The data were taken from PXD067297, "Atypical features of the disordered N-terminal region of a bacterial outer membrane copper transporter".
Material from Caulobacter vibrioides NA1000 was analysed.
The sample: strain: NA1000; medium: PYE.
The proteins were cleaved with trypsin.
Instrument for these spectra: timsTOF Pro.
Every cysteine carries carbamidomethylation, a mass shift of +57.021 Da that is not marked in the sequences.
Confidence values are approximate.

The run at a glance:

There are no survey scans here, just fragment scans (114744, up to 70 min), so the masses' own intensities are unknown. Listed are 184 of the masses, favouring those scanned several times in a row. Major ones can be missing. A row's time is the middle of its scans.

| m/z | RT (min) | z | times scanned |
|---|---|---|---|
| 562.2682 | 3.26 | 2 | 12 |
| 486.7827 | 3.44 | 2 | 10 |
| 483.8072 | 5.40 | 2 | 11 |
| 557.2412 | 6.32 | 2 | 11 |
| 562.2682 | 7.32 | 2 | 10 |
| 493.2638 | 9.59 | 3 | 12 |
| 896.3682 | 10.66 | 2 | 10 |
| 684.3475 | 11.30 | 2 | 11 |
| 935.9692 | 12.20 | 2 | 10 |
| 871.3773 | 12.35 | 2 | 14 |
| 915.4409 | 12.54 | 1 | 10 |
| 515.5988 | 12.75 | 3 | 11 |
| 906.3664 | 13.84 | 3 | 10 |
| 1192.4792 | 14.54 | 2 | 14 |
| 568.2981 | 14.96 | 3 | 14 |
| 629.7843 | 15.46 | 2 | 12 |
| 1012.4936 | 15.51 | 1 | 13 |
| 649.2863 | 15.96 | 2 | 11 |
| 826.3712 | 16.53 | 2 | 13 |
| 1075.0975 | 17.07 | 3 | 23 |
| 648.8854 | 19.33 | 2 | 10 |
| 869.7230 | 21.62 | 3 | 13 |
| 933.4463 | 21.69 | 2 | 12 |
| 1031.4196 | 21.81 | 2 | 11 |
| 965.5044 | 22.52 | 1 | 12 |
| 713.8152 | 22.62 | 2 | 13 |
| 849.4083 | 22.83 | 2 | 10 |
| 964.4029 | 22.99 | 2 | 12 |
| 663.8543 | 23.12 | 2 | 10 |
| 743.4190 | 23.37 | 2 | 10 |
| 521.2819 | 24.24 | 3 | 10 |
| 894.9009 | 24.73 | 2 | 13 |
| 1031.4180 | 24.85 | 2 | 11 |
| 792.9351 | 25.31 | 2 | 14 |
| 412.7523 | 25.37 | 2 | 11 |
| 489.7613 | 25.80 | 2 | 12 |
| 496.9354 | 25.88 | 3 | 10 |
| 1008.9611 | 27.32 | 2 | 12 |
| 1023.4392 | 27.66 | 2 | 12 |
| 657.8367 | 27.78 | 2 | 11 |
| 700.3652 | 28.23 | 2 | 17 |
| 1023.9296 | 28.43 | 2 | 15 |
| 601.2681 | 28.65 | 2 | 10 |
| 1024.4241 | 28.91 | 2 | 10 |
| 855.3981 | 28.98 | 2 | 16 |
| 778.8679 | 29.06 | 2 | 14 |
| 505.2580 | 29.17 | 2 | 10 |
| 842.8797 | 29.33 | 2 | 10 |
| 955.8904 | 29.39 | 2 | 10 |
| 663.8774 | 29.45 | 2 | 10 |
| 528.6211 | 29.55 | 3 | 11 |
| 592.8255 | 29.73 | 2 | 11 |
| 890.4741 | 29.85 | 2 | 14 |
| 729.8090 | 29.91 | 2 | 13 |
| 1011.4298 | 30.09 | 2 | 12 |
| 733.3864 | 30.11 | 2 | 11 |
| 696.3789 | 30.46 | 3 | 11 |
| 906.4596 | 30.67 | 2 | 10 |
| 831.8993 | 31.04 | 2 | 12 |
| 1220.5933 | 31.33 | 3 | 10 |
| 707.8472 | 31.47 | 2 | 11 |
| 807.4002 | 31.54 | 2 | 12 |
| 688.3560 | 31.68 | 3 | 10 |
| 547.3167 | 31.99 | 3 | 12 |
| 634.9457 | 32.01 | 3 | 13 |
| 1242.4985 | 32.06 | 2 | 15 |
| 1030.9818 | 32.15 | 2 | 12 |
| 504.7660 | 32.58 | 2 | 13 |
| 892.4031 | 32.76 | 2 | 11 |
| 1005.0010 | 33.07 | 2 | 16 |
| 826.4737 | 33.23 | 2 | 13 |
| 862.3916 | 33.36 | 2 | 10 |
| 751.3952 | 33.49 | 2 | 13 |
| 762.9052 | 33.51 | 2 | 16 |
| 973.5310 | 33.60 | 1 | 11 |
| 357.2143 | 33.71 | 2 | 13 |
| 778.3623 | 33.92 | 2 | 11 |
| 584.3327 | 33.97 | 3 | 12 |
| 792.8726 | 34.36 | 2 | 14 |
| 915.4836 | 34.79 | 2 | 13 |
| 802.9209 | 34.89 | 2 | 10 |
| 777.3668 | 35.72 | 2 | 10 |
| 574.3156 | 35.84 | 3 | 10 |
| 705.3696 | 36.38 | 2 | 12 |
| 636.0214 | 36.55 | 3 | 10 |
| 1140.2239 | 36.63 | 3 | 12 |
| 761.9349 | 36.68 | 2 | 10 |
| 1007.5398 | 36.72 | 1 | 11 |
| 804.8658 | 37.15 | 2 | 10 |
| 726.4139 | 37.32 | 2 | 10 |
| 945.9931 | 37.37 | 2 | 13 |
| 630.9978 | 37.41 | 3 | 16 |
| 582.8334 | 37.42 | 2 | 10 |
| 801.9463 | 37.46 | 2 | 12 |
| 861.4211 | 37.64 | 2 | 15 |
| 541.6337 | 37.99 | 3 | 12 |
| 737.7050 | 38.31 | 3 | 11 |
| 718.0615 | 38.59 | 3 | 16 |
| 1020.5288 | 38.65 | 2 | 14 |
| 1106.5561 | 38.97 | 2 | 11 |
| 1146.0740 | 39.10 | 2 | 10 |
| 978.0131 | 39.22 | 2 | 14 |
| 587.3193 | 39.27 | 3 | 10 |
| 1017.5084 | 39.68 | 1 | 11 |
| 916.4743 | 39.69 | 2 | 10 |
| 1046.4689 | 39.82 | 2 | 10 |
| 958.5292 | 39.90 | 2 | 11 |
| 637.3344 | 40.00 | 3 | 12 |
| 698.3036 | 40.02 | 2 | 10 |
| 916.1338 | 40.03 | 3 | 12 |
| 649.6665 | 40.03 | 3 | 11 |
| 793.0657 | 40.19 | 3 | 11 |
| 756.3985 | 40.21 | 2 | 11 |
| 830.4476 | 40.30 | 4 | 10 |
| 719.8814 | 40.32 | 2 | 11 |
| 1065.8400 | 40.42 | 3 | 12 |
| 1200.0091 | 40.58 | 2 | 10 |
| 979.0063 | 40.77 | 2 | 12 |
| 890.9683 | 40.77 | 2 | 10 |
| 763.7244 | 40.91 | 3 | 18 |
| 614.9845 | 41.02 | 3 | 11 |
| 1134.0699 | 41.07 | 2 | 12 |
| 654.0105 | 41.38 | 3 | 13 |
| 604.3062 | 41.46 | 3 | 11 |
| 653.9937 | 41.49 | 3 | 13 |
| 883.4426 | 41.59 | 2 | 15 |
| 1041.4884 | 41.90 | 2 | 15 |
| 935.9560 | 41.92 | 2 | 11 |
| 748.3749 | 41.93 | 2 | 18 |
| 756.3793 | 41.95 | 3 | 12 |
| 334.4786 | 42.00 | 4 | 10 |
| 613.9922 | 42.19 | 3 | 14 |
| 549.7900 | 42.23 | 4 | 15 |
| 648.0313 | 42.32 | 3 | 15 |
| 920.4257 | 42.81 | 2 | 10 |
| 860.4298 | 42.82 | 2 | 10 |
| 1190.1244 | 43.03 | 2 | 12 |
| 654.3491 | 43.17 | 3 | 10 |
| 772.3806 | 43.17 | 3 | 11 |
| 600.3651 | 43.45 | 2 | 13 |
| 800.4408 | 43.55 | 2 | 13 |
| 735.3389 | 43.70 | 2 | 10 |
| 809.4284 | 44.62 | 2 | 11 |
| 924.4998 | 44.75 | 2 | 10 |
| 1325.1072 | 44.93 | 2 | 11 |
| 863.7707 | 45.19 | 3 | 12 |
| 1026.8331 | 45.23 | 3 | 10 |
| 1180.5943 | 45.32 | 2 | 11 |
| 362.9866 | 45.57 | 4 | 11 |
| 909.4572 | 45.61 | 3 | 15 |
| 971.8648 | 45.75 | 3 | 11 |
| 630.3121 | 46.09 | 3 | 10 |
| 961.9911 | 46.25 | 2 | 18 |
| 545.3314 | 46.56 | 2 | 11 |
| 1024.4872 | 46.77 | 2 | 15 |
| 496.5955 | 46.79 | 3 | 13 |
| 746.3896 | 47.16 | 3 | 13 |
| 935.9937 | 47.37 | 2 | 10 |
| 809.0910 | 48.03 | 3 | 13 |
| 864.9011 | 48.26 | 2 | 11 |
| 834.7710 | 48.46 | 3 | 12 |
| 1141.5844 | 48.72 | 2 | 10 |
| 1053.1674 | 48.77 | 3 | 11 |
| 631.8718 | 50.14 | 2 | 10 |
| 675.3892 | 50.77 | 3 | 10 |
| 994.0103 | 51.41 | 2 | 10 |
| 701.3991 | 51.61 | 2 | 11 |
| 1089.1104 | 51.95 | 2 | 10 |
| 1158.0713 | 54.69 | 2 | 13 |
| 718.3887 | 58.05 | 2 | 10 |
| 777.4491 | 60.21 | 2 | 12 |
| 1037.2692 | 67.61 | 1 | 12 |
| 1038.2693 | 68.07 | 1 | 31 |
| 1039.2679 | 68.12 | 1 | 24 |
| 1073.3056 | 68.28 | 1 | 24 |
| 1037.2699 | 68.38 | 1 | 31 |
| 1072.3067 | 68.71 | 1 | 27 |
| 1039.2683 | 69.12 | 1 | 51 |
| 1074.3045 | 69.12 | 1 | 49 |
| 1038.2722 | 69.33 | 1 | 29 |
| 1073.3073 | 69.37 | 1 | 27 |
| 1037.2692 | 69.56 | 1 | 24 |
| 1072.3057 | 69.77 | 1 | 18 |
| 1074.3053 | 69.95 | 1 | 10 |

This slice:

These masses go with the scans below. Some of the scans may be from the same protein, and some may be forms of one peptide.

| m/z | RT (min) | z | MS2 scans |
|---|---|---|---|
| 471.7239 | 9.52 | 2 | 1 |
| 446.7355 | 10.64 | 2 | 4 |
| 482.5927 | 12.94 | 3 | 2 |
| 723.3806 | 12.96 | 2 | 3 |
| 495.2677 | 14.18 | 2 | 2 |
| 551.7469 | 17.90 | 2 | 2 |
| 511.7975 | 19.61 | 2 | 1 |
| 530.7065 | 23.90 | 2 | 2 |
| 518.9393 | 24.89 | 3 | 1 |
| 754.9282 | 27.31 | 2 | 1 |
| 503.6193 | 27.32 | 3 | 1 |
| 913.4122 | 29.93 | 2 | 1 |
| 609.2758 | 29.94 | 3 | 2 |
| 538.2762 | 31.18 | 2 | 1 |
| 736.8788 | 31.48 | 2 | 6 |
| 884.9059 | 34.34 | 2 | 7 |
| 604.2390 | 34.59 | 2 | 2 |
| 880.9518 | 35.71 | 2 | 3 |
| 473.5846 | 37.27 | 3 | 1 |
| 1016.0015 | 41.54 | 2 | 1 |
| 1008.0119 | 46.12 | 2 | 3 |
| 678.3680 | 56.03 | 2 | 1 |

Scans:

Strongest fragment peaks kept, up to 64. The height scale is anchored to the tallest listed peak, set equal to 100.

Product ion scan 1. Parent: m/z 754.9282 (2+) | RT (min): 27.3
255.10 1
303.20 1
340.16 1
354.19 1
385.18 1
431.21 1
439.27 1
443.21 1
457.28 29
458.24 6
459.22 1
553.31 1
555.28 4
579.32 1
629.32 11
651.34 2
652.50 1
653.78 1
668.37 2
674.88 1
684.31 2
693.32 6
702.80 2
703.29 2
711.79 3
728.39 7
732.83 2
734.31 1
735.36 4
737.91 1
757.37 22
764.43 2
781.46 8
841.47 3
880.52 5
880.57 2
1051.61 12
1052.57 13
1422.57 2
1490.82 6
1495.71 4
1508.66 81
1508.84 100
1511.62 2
Peaks accounted for:
y(3) 303.20
y(5) 457.28
y(7) 629.32
y(8) 728.39
y(9) 841.47
y(11) 1051.61
b(4) 458.24
b(5) 555.28
b(6) 668.37
b(7) 781.46
b(8) 880.52
b(10) 1052.57
b(6)-NH3 651.34
b(7)-NH3 764.43
precursor 1508.84
Top candidate: TKNNPLLVGDPGVGK
Probability correct: 99%
Lower-ranked matches: none
From: ATP-dependent clp protease ATP-binding subunit ClpA (clpA, A0A0H3C9D6)

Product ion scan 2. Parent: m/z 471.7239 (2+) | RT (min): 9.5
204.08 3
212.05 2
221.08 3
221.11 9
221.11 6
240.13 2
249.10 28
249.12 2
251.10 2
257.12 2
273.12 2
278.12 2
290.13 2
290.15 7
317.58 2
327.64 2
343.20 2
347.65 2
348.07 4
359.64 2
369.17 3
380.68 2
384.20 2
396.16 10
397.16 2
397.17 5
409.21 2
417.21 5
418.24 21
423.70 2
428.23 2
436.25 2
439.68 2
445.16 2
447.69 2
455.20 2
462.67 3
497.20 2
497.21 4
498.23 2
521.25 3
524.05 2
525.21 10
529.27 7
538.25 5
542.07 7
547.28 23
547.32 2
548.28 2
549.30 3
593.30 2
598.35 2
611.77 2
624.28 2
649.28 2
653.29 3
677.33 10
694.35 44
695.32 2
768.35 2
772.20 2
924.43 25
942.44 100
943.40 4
Peaks accounted for:
y(2) 290.15
y(3) 418.24
y(4) 547.28
y(5) 694.35
b(2) 249.10
b(3) 396.16
b(4) 525.21
b(5) 653.29
y(2)-NH3 273.12
y(4)-H2O 529.27
y(5)-NH3 677.33
a(2) 221.11
a(4) 497.21
precursor 942.44
Top candidate: [Gln->pyro-Glu]-QHFEKDR
Probability correct: 98%
Lower-ranked matches: none
From: ATP-dependent clp protease ATP-binding subunit ClpA (clpA, A0A0H3C9D6)

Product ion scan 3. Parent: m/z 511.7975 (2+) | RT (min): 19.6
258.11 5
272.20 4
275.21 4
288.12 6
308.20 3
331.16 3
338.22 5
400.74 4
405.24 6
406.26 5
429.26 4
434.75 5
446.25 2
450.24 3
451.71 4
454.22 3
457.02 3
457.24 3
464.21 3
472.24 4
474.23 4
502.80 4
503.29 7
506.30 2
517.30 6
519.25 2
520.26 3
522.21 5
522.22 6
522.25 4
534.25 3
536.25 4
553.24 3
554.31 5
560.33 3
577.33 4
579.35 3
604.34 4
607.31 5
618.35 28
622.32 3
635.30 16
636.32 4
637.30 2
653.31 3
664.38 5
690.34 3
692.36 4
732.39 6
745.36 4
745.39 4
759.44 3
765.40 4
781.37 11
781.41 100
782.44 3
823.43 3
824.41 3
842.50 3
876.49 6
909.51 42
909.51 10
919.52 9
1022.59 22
Peaks accounted for:
y(5) 517.30
y(6) 618.35
y(7) 781.41
y(8) 909.51
b(3) 405.24
b(4) 506.30
b(5) 577.33
b(6) 692.36
b(8) 876.49
y(8)-H2O++ 446.25
b(7)-H2O 745.39
precursor-H2O++ 502.80
precursor-NH3++ 503.29
precursor 1022.59
int. ADA 258.11
Top candidate: LKYTADALK
Probability correct: 99%
Lower-ranked matches: none
From: ATP-dependent clp protease ATP-binding subunit ClpA (clpA, A0A0H3C9D6)

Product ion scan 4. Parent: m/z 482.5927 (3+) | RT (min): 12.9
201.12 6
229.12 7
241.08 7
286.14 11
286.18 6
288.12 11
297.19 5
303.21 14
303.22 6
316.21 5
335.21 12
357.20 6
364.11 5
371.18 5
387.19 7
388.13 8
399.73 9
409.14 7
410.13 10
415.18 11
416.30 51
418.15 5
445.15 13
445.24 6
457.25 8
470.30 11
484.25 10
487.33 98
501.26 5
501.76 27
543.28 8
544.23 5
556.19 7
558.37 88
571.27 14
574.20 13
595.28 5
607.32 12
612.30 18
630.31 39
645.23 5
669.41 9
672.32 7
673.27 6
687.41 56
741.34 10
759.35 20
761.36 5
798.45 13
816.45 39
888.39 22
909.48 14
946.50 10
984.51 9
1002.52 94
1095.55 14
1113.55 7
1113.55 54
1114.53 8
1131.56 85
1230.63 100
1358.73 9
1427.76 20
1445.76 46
Peaks accounted for:
y(2) 303.21
y(3) 416.30
y(4) 487.33
y(5) 558.37
y(6) 687.41
y(7) 816.45
y(9) 1002.52
y(9)++ 501.76
y(10) 1131.56
y(11) 1230.63
y(12) 1358.73
b(5) 501.26
b(6) 630.31
b(7) 759.35
b(8) 888.39
y(2)-NH3 286.18
y(4)-NH3 470.30
y(6)-H2O 669.41
y(6)-H2O++ 335.21
y(7)-H2O 798.45
y(7)-H2O++ 399.73
y(9)-H2O 984.51
y(10)-H2O 1113.55
y(10)-NH3 1114.53
b(3)-H2O 297.19
b(6)-H2O 612.30
b(7)-H2O 741.34
b(7)-H2O++ 371.18
precursor 1445.76
int. VE-CO 201.12
int. VE 229.12
int. VEG 286.14
int. EEE 388.13
int. VEGE 415.18
int. EGEE 445.15
Top candidate: SKVEGEEEAALKR
Probability correct: 99%
Lower-ranked matches: none
From: ATP-dependent clp protease ATP-binding subunit ClpA (clpA, A0A0H3C9D6)

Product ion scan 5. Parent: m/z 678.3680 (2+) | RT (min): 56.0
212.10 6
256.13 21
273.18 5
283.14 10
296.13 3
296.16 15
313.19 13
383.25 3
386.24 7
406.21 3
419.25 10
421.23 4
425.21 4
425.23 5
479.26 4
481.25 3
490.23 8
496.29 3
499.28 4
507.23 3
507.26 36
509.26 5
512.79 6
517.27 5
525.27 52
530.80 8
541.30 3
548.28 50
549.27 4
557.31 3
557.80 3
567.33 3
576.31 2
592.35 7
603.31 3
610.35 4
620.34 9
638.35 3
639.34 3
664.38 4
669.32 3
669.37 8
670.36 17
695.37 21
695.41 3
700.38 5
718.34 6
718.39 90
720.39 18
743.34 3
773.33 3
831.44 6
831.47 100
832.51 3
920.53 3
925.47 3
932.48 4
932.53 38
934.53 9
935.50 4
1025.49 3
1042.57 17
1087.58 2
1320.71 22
Peaks accounted for:
y(3) 419.25
y(4) 548.28
y(6) 718.39
y(7) 831.47
y(8) 932.53
y(9)++ 530.80
b(3) 296.16
b(5) 525.27
b(6) 638.35
b(7) 695.37
y(6)-H2O 700.38
y(9)-H2O 1042.57
y(10)-H2O++ 557.31
y(10)-NH3++ 557.80
b(4)-H2O 406.21
b(5)-H2O 507.26
b(6)-H2O 620.34
a(6) 610.35
precursor-H2O++ 669.37
int. LAQ 313.19
Top candidate: [Gln->pyro-Glu]-QLAQTLGIEMLR
Probability correct: 99%
Lower-ranked matches: none
From: ATP-dependent clp protease ATP-binding subunit ClpA (clpA, A0A0H3C9D6)

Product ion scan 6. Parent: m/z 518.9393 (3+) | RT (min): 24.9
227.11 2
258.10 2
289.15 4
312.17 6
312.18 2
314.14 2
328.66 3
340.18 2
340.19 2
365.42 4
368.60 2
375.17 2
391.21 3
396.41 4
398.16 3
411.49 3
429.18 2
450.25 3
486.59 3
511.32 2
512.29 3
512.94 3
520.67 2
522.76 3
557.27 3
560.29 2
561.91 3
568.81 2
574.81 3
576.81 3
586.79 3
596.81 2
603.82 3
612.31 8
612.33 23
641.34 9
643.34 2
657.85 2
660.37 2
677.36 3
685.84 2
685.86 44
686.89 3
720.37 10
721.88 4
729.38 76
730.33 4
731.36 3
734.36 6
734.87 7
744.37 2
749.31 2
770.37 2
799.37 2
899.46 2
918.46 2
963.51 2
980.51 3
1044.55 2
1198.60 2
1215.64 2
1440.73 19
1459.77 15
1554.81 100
Peaks accounted for:
y(2) 312.18
y(4) 512.29
y(5) 641.34
y(6) 770.37
y(8) 980.51
y(9)++ 568.81
y(10)++ 612.33
y(11)++ 685.86
y(12)++ 729.38
y(5)-H2O++ 312.17
y(9)-NH3++ 560.29
y(10)-NH3++ 603.82
y(11)-NH3++ 677.36
y(12)-NH3 1440.73
y(12)-H2O++ 720.37
b(10)-NH3++ 557.27
precursor-H2O+++ 512.94
int. FSR 391.21
Top candidate: PSFSRPLEESLHR
Probability correct: 99%
Lower-ranked matches: none
From: ATP-dependent clp protease ATP-binding subunit ClpA (clpA, A0A0H3C9D6)

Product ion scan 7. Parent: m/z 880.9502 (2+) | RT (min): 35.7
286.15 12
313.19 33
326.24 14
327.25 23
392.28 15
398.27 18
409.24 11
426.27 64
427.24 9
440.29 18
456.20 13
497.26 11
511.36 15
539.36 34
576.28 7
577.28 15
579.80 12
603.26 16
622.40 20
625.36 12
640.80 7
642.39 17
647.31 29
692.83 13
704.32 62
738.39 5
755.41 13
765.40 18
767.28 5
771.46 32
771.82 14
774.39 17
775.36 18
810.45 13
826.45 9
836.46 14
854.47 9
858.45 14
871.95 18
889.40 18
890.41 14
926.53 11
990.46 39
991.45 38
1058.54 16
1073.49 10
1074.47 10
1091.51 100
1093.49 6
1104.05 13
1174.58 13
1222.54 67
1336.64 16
Peaks accounted for:
y(5) 576.28
y(6) 647.31
y(7) 704.32
y(8) 775.36
y(9) 889.40
y(10) 990.46
y(11) 1091.51
y(12) 1222.54
y(15)++ 774.39
b(3) 313.19
b(4) 426.27
b(5) 539.36
b(7) 771.46
y(2)-NH3 286.15
y(11)-H2O 1073.49
y(11)-NH3 1074.47
y(12)-NH3++ 603.26
y(15)-H2O++ 765.40
b(4)-NH3 409.24
b(8)-H2O 854.47
a(4) 398.27
precursor-H2O++ 871.95
int. VLI 326.24
Top candidate: NVVLIMTTNAGASDAQR
Probability correct: 99%
Lower-ranked matches: none
From: ATP-dependent clp protease ATP-binding subunit ClpA (clpA, A0A0H3C9D6)

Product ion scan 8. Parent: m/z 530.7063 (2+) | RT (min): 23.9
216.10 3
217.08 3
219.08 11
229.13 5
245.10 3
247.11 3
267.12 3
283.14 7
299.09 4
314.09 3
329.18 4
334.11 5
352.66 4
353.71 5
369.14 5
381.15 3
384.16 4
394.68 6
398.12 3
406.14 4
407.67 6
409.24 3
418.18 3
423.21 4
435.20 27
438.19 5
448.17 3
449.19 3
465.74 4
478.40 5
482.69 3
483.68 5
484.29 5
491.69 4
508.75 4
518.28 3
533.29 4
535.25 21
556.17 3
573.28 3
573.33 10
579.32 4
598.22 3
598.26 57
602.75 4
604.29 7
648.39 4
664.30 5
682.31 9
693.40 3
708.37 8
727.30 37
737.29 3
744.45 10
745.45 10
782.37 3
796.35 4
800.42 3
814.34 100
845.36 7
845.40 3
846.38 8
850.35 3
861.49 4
Peaks accounted for:
y(3) 435.20
y(4) 598.26
y(5) 727.30
y(6) 814.34
y(6)++ 407.67
b(3) 334.11
a(2) 219.08
int. SE 217.08
Top candidate: DMSEYMER
Probability correct: 95%
Lower-ranked matches: none
From: ATP-dependent clp protease ATP-binding subunit ClpA (clpA, A0A0H3C9D6)

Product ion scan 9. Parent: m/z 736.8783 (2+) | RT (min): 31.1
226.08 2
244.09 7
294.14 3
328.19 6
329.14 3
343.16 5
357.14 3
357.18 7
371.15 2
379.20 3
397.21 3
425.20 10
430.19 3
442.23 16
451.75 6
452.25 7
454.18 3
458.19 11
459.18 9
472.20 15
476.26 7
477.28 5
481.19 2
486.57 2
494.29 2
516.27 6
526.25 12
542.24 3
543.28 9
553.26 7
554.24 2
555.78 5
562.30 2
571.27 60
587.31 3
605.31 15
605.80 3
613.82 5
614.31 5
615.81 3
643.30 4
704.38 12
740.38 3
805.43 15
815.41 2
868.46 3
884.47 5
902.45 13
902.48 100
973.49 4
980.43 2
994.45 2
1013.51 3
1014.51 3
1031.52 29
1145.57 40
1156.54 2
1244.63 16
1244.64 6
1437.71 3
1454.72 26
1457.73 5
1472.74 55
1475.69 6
Peaks accounted for:
y(4) 476.26
y(5) 605.31
y(6) 704.38
y(7) 805.43
y(8) 902.48
y(8)++ 451.75
y(9) 1031.52
y(9)++ 516.27
y(10) 1145.57
y(11) 1244.64
b(3) 328.19
b(4) 442.23
b(5) 571.27
b(8) 868.46
y(5)-H2O 587.31
y(8)-H2O 884.47
y(9)-H2O 1013.51
y(9)-NH3 1014.51
y(11)-H2O++ 613.82
y(11)-NH3++ 614.31
b(4)-NH3 425.20
b(5)-H2O 553.26
b(5)-NH3 554.24
a(5) 543.28
precursor 1472.74
int. NE 244.09
int. VNE 343.16
int. PTVED 542.24
y(8)++ M+1 452.25
Top candidate: IDVNEPTVEDTIK
Probability correct: 99%
Lower-ranked matches: none
From: ATP-dependent clp protease ATP-binding subunit ClpA (clpA, A0A0H3C9D6)

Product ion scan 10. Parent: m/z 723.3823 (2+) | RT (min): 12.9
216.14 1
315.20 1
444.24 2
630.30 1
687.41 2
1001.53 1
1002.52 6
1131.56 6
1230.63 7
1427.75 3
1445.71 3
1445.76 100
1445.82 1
The same neutral mass as scan 4, in a different charge state and at about the same time. Shared peaks include that scan's b(6), y(6), y(9), y(10) and y(11).
Peaks accounted for:
y(6) 687.41
y(9) 1002.52
y(10) 1131.56
y(11) 1230.63
b(2) 216.14
b(3) 315.20
b(4) 444.24
b(6) 630.30
precursor 1445.76
Top candidate: SKVEGEEEAALKR
Probability correct: 90%
Lower-ranked matches: none
From: ATP-dependent clp protease ATP-binding subunit ClpA (clpA, A0A0H3C9D6)

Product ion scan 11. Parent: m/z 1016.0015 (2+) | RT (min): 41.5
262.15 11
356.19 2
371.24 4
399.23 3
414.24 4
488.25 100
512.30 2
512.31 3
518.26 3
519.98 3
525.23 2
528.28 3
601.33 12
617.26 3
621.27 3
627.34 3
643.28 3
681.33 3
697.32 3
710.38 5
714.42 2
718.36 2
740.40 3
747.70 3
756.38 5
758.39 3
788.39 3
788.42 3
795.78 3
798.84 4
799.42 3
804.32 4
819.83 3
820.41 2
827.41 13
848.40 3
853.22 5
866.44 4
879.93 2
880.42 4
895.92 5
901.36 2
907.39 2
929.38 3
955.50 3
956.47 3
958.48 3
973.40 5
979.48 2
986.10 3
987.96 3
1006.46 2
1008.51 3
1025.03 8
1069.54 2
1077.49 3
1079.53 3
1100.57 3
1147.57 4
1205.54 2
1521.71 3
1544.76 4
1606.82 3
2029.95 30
Peaks accounted for:
y(2) 262.15
y(4) 488.25
y(5) 601.33
y(6) 714.42
y(10) 1147.57
y(16)++ 866.44
b(4) 399.23
b(5) 512.31
b(6) 627.34
b(7) 756.38
b(8) 827.41
a(8) 799.42
Top candidate: AIDVIDEAGASQM[Oxidation]LLPESR
Probability correct: 99%
Lower-ranked matches: none
From: ATP-dependent clp protease ATP-binding subunit ClpA (clpA, A0A0H3C9D6)

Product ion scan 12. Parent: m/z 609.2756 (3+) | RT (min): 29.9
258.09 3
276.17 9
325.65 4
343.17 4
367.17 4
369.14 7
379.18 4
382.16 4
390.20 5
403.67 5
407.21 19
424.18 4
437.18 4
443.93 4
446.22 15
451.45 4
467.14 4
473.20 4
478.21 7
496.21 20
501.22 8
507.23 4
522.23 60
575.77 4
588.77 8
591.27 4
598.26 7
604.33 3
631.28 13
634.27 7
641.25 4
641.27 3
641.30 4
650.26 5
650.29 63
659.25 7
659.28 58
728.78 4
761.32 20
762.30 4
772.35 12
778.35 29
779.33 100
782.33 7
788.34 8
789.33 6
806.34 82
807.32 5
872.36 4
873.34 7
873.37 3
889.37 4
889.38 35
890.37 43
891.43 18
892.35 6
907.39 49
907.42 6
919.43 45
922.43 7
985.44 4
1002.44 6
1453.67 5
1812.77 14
Peaks accounted for:
y(2) 276.17
y(3) 407.21
y(4) 522.23
y(5) 650.29
y(5)++ 325.65
y(6) 779.33
y(7) 907.39
b(5) 496.21
b(6) 659.28
b(7) 806.34
b(7)++ 403.67
b(8) 919.43
b(10)++ 588.77
y(6)-H2O 761.32
y(6)-NH3 762.30
y(7)-H2O 889.38
y(7)-NH3 890.37
y(9)-NH3++ 575.77
b(5)-H2O 478.21
b(6)-H2O 641.27
b(7)-H2O 788.34
a(6) 631.28
a(7) 778.35
a(8) 891.43
int. SHAA 367.17
Top candidate: ESHAAYFLQEQDMTR
Probability correct: 99%
Lower-ranked matches: none
From: ATP-dependent clp protease ATP-binding subunit ClpA (clpA, A0A0H3C9D6)

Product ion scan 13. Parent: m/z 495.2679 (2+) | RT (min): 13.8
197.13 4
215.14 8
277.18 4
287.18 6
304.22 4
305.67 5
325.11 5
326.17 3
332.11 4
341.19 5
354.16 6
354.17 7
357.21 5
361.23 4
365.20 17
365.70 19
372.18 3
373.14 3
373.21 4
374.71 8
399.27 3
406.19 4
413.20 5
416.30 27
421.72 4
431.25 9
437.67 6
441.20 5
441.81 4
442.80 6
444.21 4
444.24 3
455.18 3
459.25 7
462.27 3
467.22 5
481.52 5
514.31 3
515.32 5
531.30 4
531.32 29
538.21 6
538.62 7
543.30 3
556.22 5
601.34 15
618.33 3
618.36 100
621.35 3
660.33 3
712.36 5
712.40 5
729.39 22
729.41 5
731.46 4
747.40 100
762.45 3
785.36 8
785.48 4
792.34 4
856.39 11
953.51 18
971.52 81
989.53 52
Peaks accounted for:
y(3) 416.30
y(4) 531.32
y(5) 618.36
y(6) 747.40
b(3) 372.18
y(3)-NH3 399.27
y(5)-NH3 601.34
y(6)-H2O 729.39
y(6)-H2O++ 365.20
b(3)-H2O 354.17
b(4)-H2O 441.20
a(2) 215.14
precursor 989.53
int. ESD 332.11
int. DLK 357.21
int. SDLK 444.24
Top candidate: ELESDLKR
Probability correct: 99%
Lower-ranked matches: none
From: ATP-dependent clp protease ATP-binding subunit ClpA (clpA, A0A0H3C9D6)

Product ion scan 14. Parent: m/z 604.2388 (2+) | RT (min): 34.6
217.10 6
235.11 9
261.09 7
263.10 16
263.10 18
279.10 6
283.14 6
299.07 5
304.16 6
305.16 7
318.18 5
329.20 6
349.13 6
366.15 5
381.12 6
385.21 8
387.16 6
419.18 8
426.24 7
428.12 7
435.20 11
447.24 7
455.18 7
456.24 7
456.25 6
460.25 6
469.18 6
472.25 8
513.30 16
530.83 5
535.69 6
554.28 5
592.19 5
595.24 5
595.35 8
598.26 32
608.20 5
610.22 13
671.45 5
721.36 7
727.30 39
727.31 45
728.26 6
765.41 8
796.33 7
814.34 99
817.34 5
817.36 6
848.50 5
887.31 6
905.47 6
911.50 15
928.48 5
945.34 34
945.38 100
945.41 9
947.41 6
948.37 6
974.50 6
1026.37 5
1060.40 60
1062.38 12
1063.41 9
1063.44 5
Against scan 8, this peptide measures about 147.06 Da heavier. The peaks in common include that scan's y(3), y(4), y(5) and y(6).
Peaks accounted for:
y(2) 304.16
y(3) 435.20
y(4) 598.26
y(5) 727.31
y(6) 814.34
y(7) 945.38
b(2) 263.10
b(5) 610.22
y(6)-H2O 796.33
a(2) 235.11
a(3) 366.15
precursor-H2O++ 595.24
Top candidate: FDMSEYMER
Probability correct: 99%
Lower-ranked matches: none
From: ATP-dependent clp protease ATP-binding subunit ClpA (clpA, A0A0H3C9D6)

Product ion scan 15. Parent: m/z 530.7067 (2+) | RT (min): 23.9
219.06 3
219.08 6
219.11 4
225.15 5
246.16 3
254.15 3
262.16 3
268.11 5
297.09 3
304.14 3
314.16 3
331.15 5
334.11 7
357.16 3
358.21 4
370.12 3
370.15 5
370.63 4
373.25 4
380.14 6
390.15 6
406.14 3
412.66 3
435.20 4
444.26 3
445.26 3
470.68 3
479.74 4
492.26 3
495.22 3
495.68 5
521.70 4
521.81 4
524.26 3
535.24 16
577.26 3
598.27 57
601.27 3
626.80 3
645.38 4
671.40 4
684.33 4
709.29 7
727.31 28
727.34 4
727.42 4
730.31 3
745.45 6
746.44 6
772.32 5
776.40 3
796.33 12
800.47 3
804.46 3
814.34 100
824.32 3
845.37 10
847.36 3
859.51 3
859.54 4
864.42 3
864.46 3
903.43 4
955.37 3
Same precursor as scan 8 and at about the same time. The peaks in common include that scan's b(3), y(3), y(4), y(5) and y(6).
Peaks accounted for:
y(3) 435.20
y(4) 598.27
y(5) 727.31
y(6) 814.34
b(3) 334.11
y(5)-H2O 709.29
y(6)-H2O 796.33
a(2) 219.08
precursor-H2O++ 521.70
Top candidate: DMSEYMER
Probability correct: 98%
Lower-ranked matches: none
From: ATP-dependent clp protease ATP-binding subunit ClpA (clpA, A0A0H3C9D6)

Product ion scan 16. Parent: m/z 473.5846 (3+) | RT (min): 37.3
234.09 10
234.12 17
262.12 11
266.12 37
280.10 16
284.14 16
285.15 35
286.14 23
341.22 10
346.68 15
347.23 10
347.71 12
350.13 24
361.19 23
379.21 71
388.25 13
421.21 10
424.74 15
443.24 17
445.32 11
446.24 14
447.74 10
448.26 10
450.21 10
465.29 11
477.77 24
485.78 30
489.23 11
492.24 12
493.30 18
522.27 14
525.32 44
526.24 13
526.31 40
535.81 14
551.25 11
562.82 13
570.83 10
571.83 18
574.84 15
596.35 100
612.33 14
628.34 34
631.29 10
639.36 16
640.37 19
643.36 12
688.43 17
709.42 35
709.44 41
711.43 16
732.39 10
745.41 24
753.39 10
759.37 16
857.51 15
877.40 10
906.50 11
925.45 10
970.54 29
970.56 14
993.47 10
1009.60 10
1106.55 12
Peaks accounted for:
y(4) 388.25
y(5) 525.32
y(6) 596.35
y(7) 709.44
y(9) 970.54
y(9)++ 485.78
y(11)++ 570.83
y(12)++ 628.34
b(3) 350.13
b(8)-NH3 877.40
int. AVN 285.15
int. DAV 286.14
int. VNF 361.19
int. IAHG 379.21
int. NFIA 446.24
Top candidate: YDAVNFIAHGIAK
Probability correct: 99%
Lower-ranked matches: none
From: ATP-dependent clp protease ATP-binding subunit ClpA (clpA, A0A0H3C9D6)

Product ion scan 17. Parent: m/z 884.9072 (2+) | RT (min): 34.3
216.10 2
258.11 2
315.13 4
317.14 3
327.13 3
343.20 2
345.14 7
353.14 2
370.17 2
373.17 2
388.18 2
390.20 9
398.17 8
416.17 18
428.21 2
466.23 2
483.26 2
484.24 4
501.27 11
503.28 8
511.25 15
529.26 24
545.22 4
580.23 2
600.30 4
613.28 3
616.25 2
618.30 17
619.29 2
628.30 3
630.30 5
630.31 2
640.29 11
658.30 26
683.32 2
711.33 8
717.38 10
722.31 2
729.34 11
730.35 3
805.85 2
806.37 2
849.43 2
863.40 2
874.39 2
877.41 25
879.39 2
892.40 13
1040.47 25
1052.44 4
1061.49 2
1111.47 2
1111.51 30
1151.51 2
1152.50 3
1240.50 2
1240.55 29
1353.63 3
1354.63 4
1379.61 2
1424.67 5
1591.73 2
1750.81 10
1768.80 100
Peaks accounted for:
y(3) 390.20
y(4) 503.28
y(5) 618.30
y(6) 717.38
y(7) 877.41
y(8) 1040.47
y(9) 1111.51
y(10) 1240.55
y(11) 1353.63
y(12) 1424.67
b(3) 216.10
b(4) 345.14
b(5) 416.17
b(6) 529.26
b(7) 658.30
b(8) 729.34
b(9) 892.40
b(10) 1052.44
b(11) 1151.51
b(13) 1379.61
y(3)-NH3 373.17
y(5)-H2O 600.30
b(4)-H2O 327.13
b(5)-H2O 398.17
b(6)-H2O 511.25
b(7)-H2O 640.29
b(8)-H2O 711.33
b(9)-H2O 874.39
a(4) 317.14
a(5) 388.18
a(6) 501.27
a(7) 630.31
precursor 1768.80
int. GEA 258.11
y(11) M+1 1354.63
Top candidate: TGGEALEAYCVDLNEK
Probability correct: 99%
Lower-ranked matches: none
From: ATP-dependent clp protease ATP-binding subunit ClpA (clpA, A0A0H3C9D6)

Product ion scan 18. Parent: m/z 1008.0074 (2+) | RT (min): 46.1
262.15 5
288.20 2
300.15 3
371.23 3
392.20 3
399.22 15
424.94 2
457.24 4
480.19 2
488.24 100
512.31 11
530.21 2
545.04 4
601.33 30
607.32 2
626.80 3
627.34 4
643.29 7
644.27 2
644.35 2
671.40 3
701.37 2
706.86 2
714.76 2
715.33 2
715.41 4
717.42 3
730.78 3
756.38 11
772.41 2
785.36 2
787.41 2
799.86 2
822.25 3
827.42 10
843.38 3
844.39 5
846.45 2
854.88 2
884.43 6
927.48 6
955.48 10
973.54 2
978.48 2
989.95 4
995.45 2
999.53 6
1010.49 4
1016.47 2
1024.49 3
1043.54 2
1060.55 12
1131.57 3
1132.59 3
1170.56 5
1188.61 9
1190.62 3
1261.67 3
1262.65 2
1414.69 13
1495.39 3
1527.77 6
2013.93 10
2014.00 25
Against scan 11, this peptide measures about 15.99 Da lighter. Shared peaks include scan 11's b(4), b(5), b(6), b(7), b(8), y(2), y(4) and y(5). Shifted by that mass: that scan's y(10) to 1131.57.
Peaks accounted for:
y(2) 262.15
y(4) 488.24
y(5) 601.33
y(9) 1060.55
y(10) 1131.57
y(11) 1188.61
b(3) 300.15
b(4) 399.22
b(5) 512.31
b(6) 627.34
b(7) 756.38
b(8) 827.42
b(9) 884.43
b(10) 955.48
b(12) 1170.56
b(14) 1414.69
b(15) 1527.77
y(9)-NH3 1043.54
b(11)-H2O 1024.49
a(4) 371.23
Top candidate: AIDVIDEAGASQMLLPESR
Probability correct: 99%
Lower-ranked matches: none
From: ATP-dependent clp protease ATP-binding subunit ClpA (clpA, A0A0H3C9D6)

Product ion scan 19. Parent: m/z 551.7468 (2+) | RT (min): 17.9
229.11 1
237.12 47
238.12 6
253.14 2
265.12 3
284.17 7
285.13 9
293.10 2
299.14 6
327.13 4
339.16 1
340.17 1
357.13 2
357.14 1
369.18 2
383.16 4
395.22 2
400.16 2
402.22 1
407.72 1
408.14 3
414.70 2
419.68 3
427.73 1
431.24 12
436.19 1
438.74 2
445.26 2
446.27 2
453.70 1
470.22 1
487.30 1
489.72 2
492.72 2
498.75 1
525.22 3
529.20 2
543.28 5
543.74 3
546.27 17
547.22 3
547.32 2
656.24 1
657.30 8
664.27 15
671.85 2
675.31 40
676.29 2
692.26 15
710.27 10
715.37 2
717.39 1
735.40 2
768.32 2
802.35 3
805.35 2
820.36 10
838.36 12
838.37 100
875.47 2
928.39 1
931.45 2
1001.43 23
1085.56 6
Peaks accounted for:
y(2) 284.17
y(3) 431.24
y(4) 546.27
y(5) 675.31
y(6) 838.37
y(6)++ 419.68
y(7) 1001.43
b(2) 265.12
y(5)-H2O 657.30
y(6)-H2O 820.36
a(2) 237.12
int. YY-CO 299.14
int. YY 327.13
int. DFH 400.16
int. YED 408.14
Top candidate: TYYEDFHK
Probability correct: 99%
Lower-ranked matches: none
From: ATP-dependent clp protease ATP-binding subunit ClpA (clpA, A0A0H3C9D6)

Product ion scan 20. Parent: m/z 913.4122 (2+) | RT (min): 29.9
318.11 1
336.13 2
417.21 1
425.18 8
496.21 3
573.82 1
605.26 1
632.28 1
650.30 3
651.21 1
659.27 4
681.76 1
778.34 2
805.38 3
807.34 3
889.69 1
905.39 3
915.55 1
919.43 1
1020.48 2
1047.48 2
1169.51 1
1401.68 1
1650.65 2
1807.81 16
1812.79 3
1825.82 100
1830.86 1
The same neutral mass as scan 12, at another charge and at about the same time. Recurring here: that scan's b(5), b(6), b(8) and y(5).
Peaks accounted for:
y(5) 650.30
y(8) 1020.48
y(13)++ 805.38
b(4) 425.18
b(5) 496.21
b(6) 659.27
b(8) 919.43
b(9) 1047.48
y(5)-H2O 632.28
b(3)-H2O 336.13
precursor 1825.82
Top candidate: ESHAAYFLQEQDMTR
Probability correct: 99%
Lower-ranked matches: none
From: ATP-dependent clp protease ATP-binding subunit ClpA (clpA, A0A0H3C9D6)

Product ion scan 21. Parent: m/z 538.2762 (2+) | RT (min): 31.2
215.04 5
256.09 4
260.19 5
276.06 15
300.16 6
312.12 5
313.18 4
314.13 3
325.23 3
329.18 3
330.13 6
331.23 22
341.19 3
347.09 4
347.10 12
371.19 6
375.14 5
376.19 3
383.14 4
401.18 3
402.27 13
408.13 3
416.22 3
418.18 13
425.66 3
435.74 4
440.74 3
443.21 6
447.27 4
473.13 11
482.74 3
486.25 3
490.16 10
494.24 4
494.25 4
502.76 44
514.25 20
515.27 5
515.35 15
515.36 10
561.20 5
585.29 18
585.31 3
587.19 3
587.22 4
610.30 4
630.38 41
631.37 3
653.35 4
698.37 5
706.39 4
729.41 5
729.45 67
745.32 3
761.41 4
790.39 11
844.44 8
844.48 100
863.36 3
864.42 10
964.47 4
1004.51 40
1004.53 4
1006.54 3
Peaks accounted for:
y(2) 260.19
y(3) 331.23
y(4) 402.27
y(5) 515.35
y(6) 630.38
y(7) 729.45
y(8) 844.48
y(9) 1004.51
y(9)++ 502.76
b(3) 347.10
b(5) 561.20
b(7) 745.32
y(9)-NH3++ 494.24
int. CD 276.06
int. DLA 300.16
int. DVD 330.13
int. DLAA 371.19
int. CDV 375.14
int. CDVD 490.16
Top candidate: ACDVDLAALK
Probability correct: 99%
Lower-ranked matches: none
From: ATP-dependent clp protease ATP-binding subunit ClpA (clpA, A0A0H3C9D6)

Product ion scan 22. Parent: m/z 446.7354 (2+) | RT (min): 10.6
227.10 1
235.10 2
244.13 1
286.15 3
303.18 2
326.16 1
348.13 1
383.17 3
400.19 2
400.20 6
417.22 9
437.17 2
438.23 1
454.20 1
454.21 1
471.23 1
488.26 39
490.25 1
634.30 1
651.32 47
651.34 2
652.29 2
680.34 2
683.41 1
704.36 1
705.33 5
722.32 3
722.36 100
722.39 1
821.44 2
Peaks accounted for:
y(2) 303.18
y(3) 417.22
y(4) 488.26
y(5) 651.32
y(5)++ 326.16
y(6) 722.36
y(2)-NH3 286.15
y(3)-NH3 400.20
y(4)-NH3 471.23
y(5)-NH3 634.30
y(6)-NH3 705.33
Top candidate: AVAYANQR
Probability correct: 99%
Lower-ranked matches: none
From: ATP-dependent clp protease ATP-binding subunit ClpA (clpA, A0A0H3C9D6)

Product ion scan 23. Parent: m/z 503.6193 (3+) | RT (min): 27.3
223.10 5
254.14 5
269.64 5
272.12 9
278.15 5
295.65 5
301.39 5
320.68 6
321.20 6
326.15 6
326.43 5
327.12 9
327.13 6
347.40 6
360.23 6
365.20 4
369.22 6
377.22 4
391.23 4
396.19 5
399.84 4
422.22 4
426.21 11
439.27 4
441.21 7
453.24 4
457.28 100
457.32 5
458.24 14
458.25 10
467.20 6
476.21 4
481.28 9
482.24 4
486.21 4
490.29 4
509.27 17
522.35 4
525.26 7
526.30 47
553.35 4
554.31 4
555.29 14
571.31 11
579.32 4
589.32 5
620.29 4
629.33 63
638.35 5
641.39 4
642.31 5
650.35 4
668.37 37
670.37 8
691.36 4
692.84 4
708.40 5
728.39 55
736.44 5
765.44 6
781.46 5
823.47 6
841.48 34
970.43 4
The same neutral mass as scan 1, in a different charge state and at about the same time. The peaks in common include scan 1's b(4), b(5), b(6), b(7), y(5), y(7), y(8) and y(9).
Peaks accounted for:
y(5) 457.28
y(7) 629.33
y(8) 728.39
y(9) 841.48
b(4) 458.24
b(5) 555.29
b(5)++ 278.15
b(6) 668.37
b(7) 781.46
b(7)++ 391.23
y(9)-H2O 823.47
b(4)-NH3 441.21
b(5)-NH3++ 269.64
int. VGD 272.12
int. NNP 326.15
Top candidate: TKNNPLLVGDPGVGK
Probability correct: 99%
Lower-ranked matches: none
From: ATP-dependent clp protease ATP-binding subunit ClpA (clpA, A0A0H3C9D6)

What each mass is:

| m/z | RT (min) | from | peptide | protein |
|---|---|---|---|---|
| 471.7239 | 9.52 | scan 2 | [Gln->pyro-Glu]-QHFEKDR | clpA |
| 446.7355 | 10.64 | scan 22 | AVAYANQR | clpA |
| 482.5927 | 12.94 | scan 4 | SKVEGEEEAALKR | clpA |
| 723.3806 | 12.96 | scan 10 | SKVEGEEEAALKR | clpA |
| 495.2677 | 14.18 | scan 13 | ELESDLKR | clpA |
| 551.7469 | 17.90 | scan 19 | TYYEDFHK | clpA |
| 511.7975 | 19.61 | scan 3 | LKYTADALK | clpA |
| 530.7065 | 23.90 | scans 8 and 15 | DMSEYMER | clpA |
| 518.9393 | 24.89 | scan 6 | PSFSRPLEESLHR | clpA |
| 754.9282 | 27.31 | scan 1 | TKNNPLLVGDPGVGK | clpA |
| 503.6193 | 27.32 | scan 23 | TKNNPLLVGDPGVGK | clpA |
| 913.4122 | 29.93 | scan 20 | ESHAAYFLQEQDMTR | clpA |
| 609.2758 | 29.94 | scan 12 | ESHAAYFLQEQDMTR | clpA |
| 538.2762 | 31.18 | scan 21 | ACDVDLAALK | clpA |
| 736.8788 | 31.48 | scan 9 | IDVNEPTVEDTIK | clpA |
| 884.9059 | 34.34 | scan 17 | TGGEALEAYCVDLNEK | clpA |
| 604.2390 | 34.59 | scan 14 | FDMSEYMER | clpA |
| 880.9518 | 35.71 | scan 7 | NVVLIMTTNAGASDAQR | clpA |
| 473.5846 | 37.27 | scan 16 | YDAVNFIAHGIAK | clpA |
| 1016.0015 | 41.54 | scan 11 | AIDVIDEAGASQM[Oxidation]LLPESR | clpA |
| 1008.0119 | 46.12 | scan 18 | AIDVIDEAGASQMLLPESR | clpA |
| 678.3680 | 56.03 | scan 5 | [Gln->pyro-Glu]-QLAQTLGIEMLR | clpA |

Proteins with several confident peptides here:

- Scans 1, 2, 3, 4, 5, 6, 7, 8, 9, 10, 11, 12, 13, 14, 15, 16, 17, 18, 19, 20, 21, 22 and 23: 18 peptides of ATP-dependent clp protease ATP-binding subunit ClpA (clpA, A0A0H3C9D6). These scans cover residues 2-22, 48-57, 118-145, 176-191, 218-232, 341-347, 356-368, 375-391, 410-428, 463-470, 519-539, 610-626 and 634-646 of its 776 residues.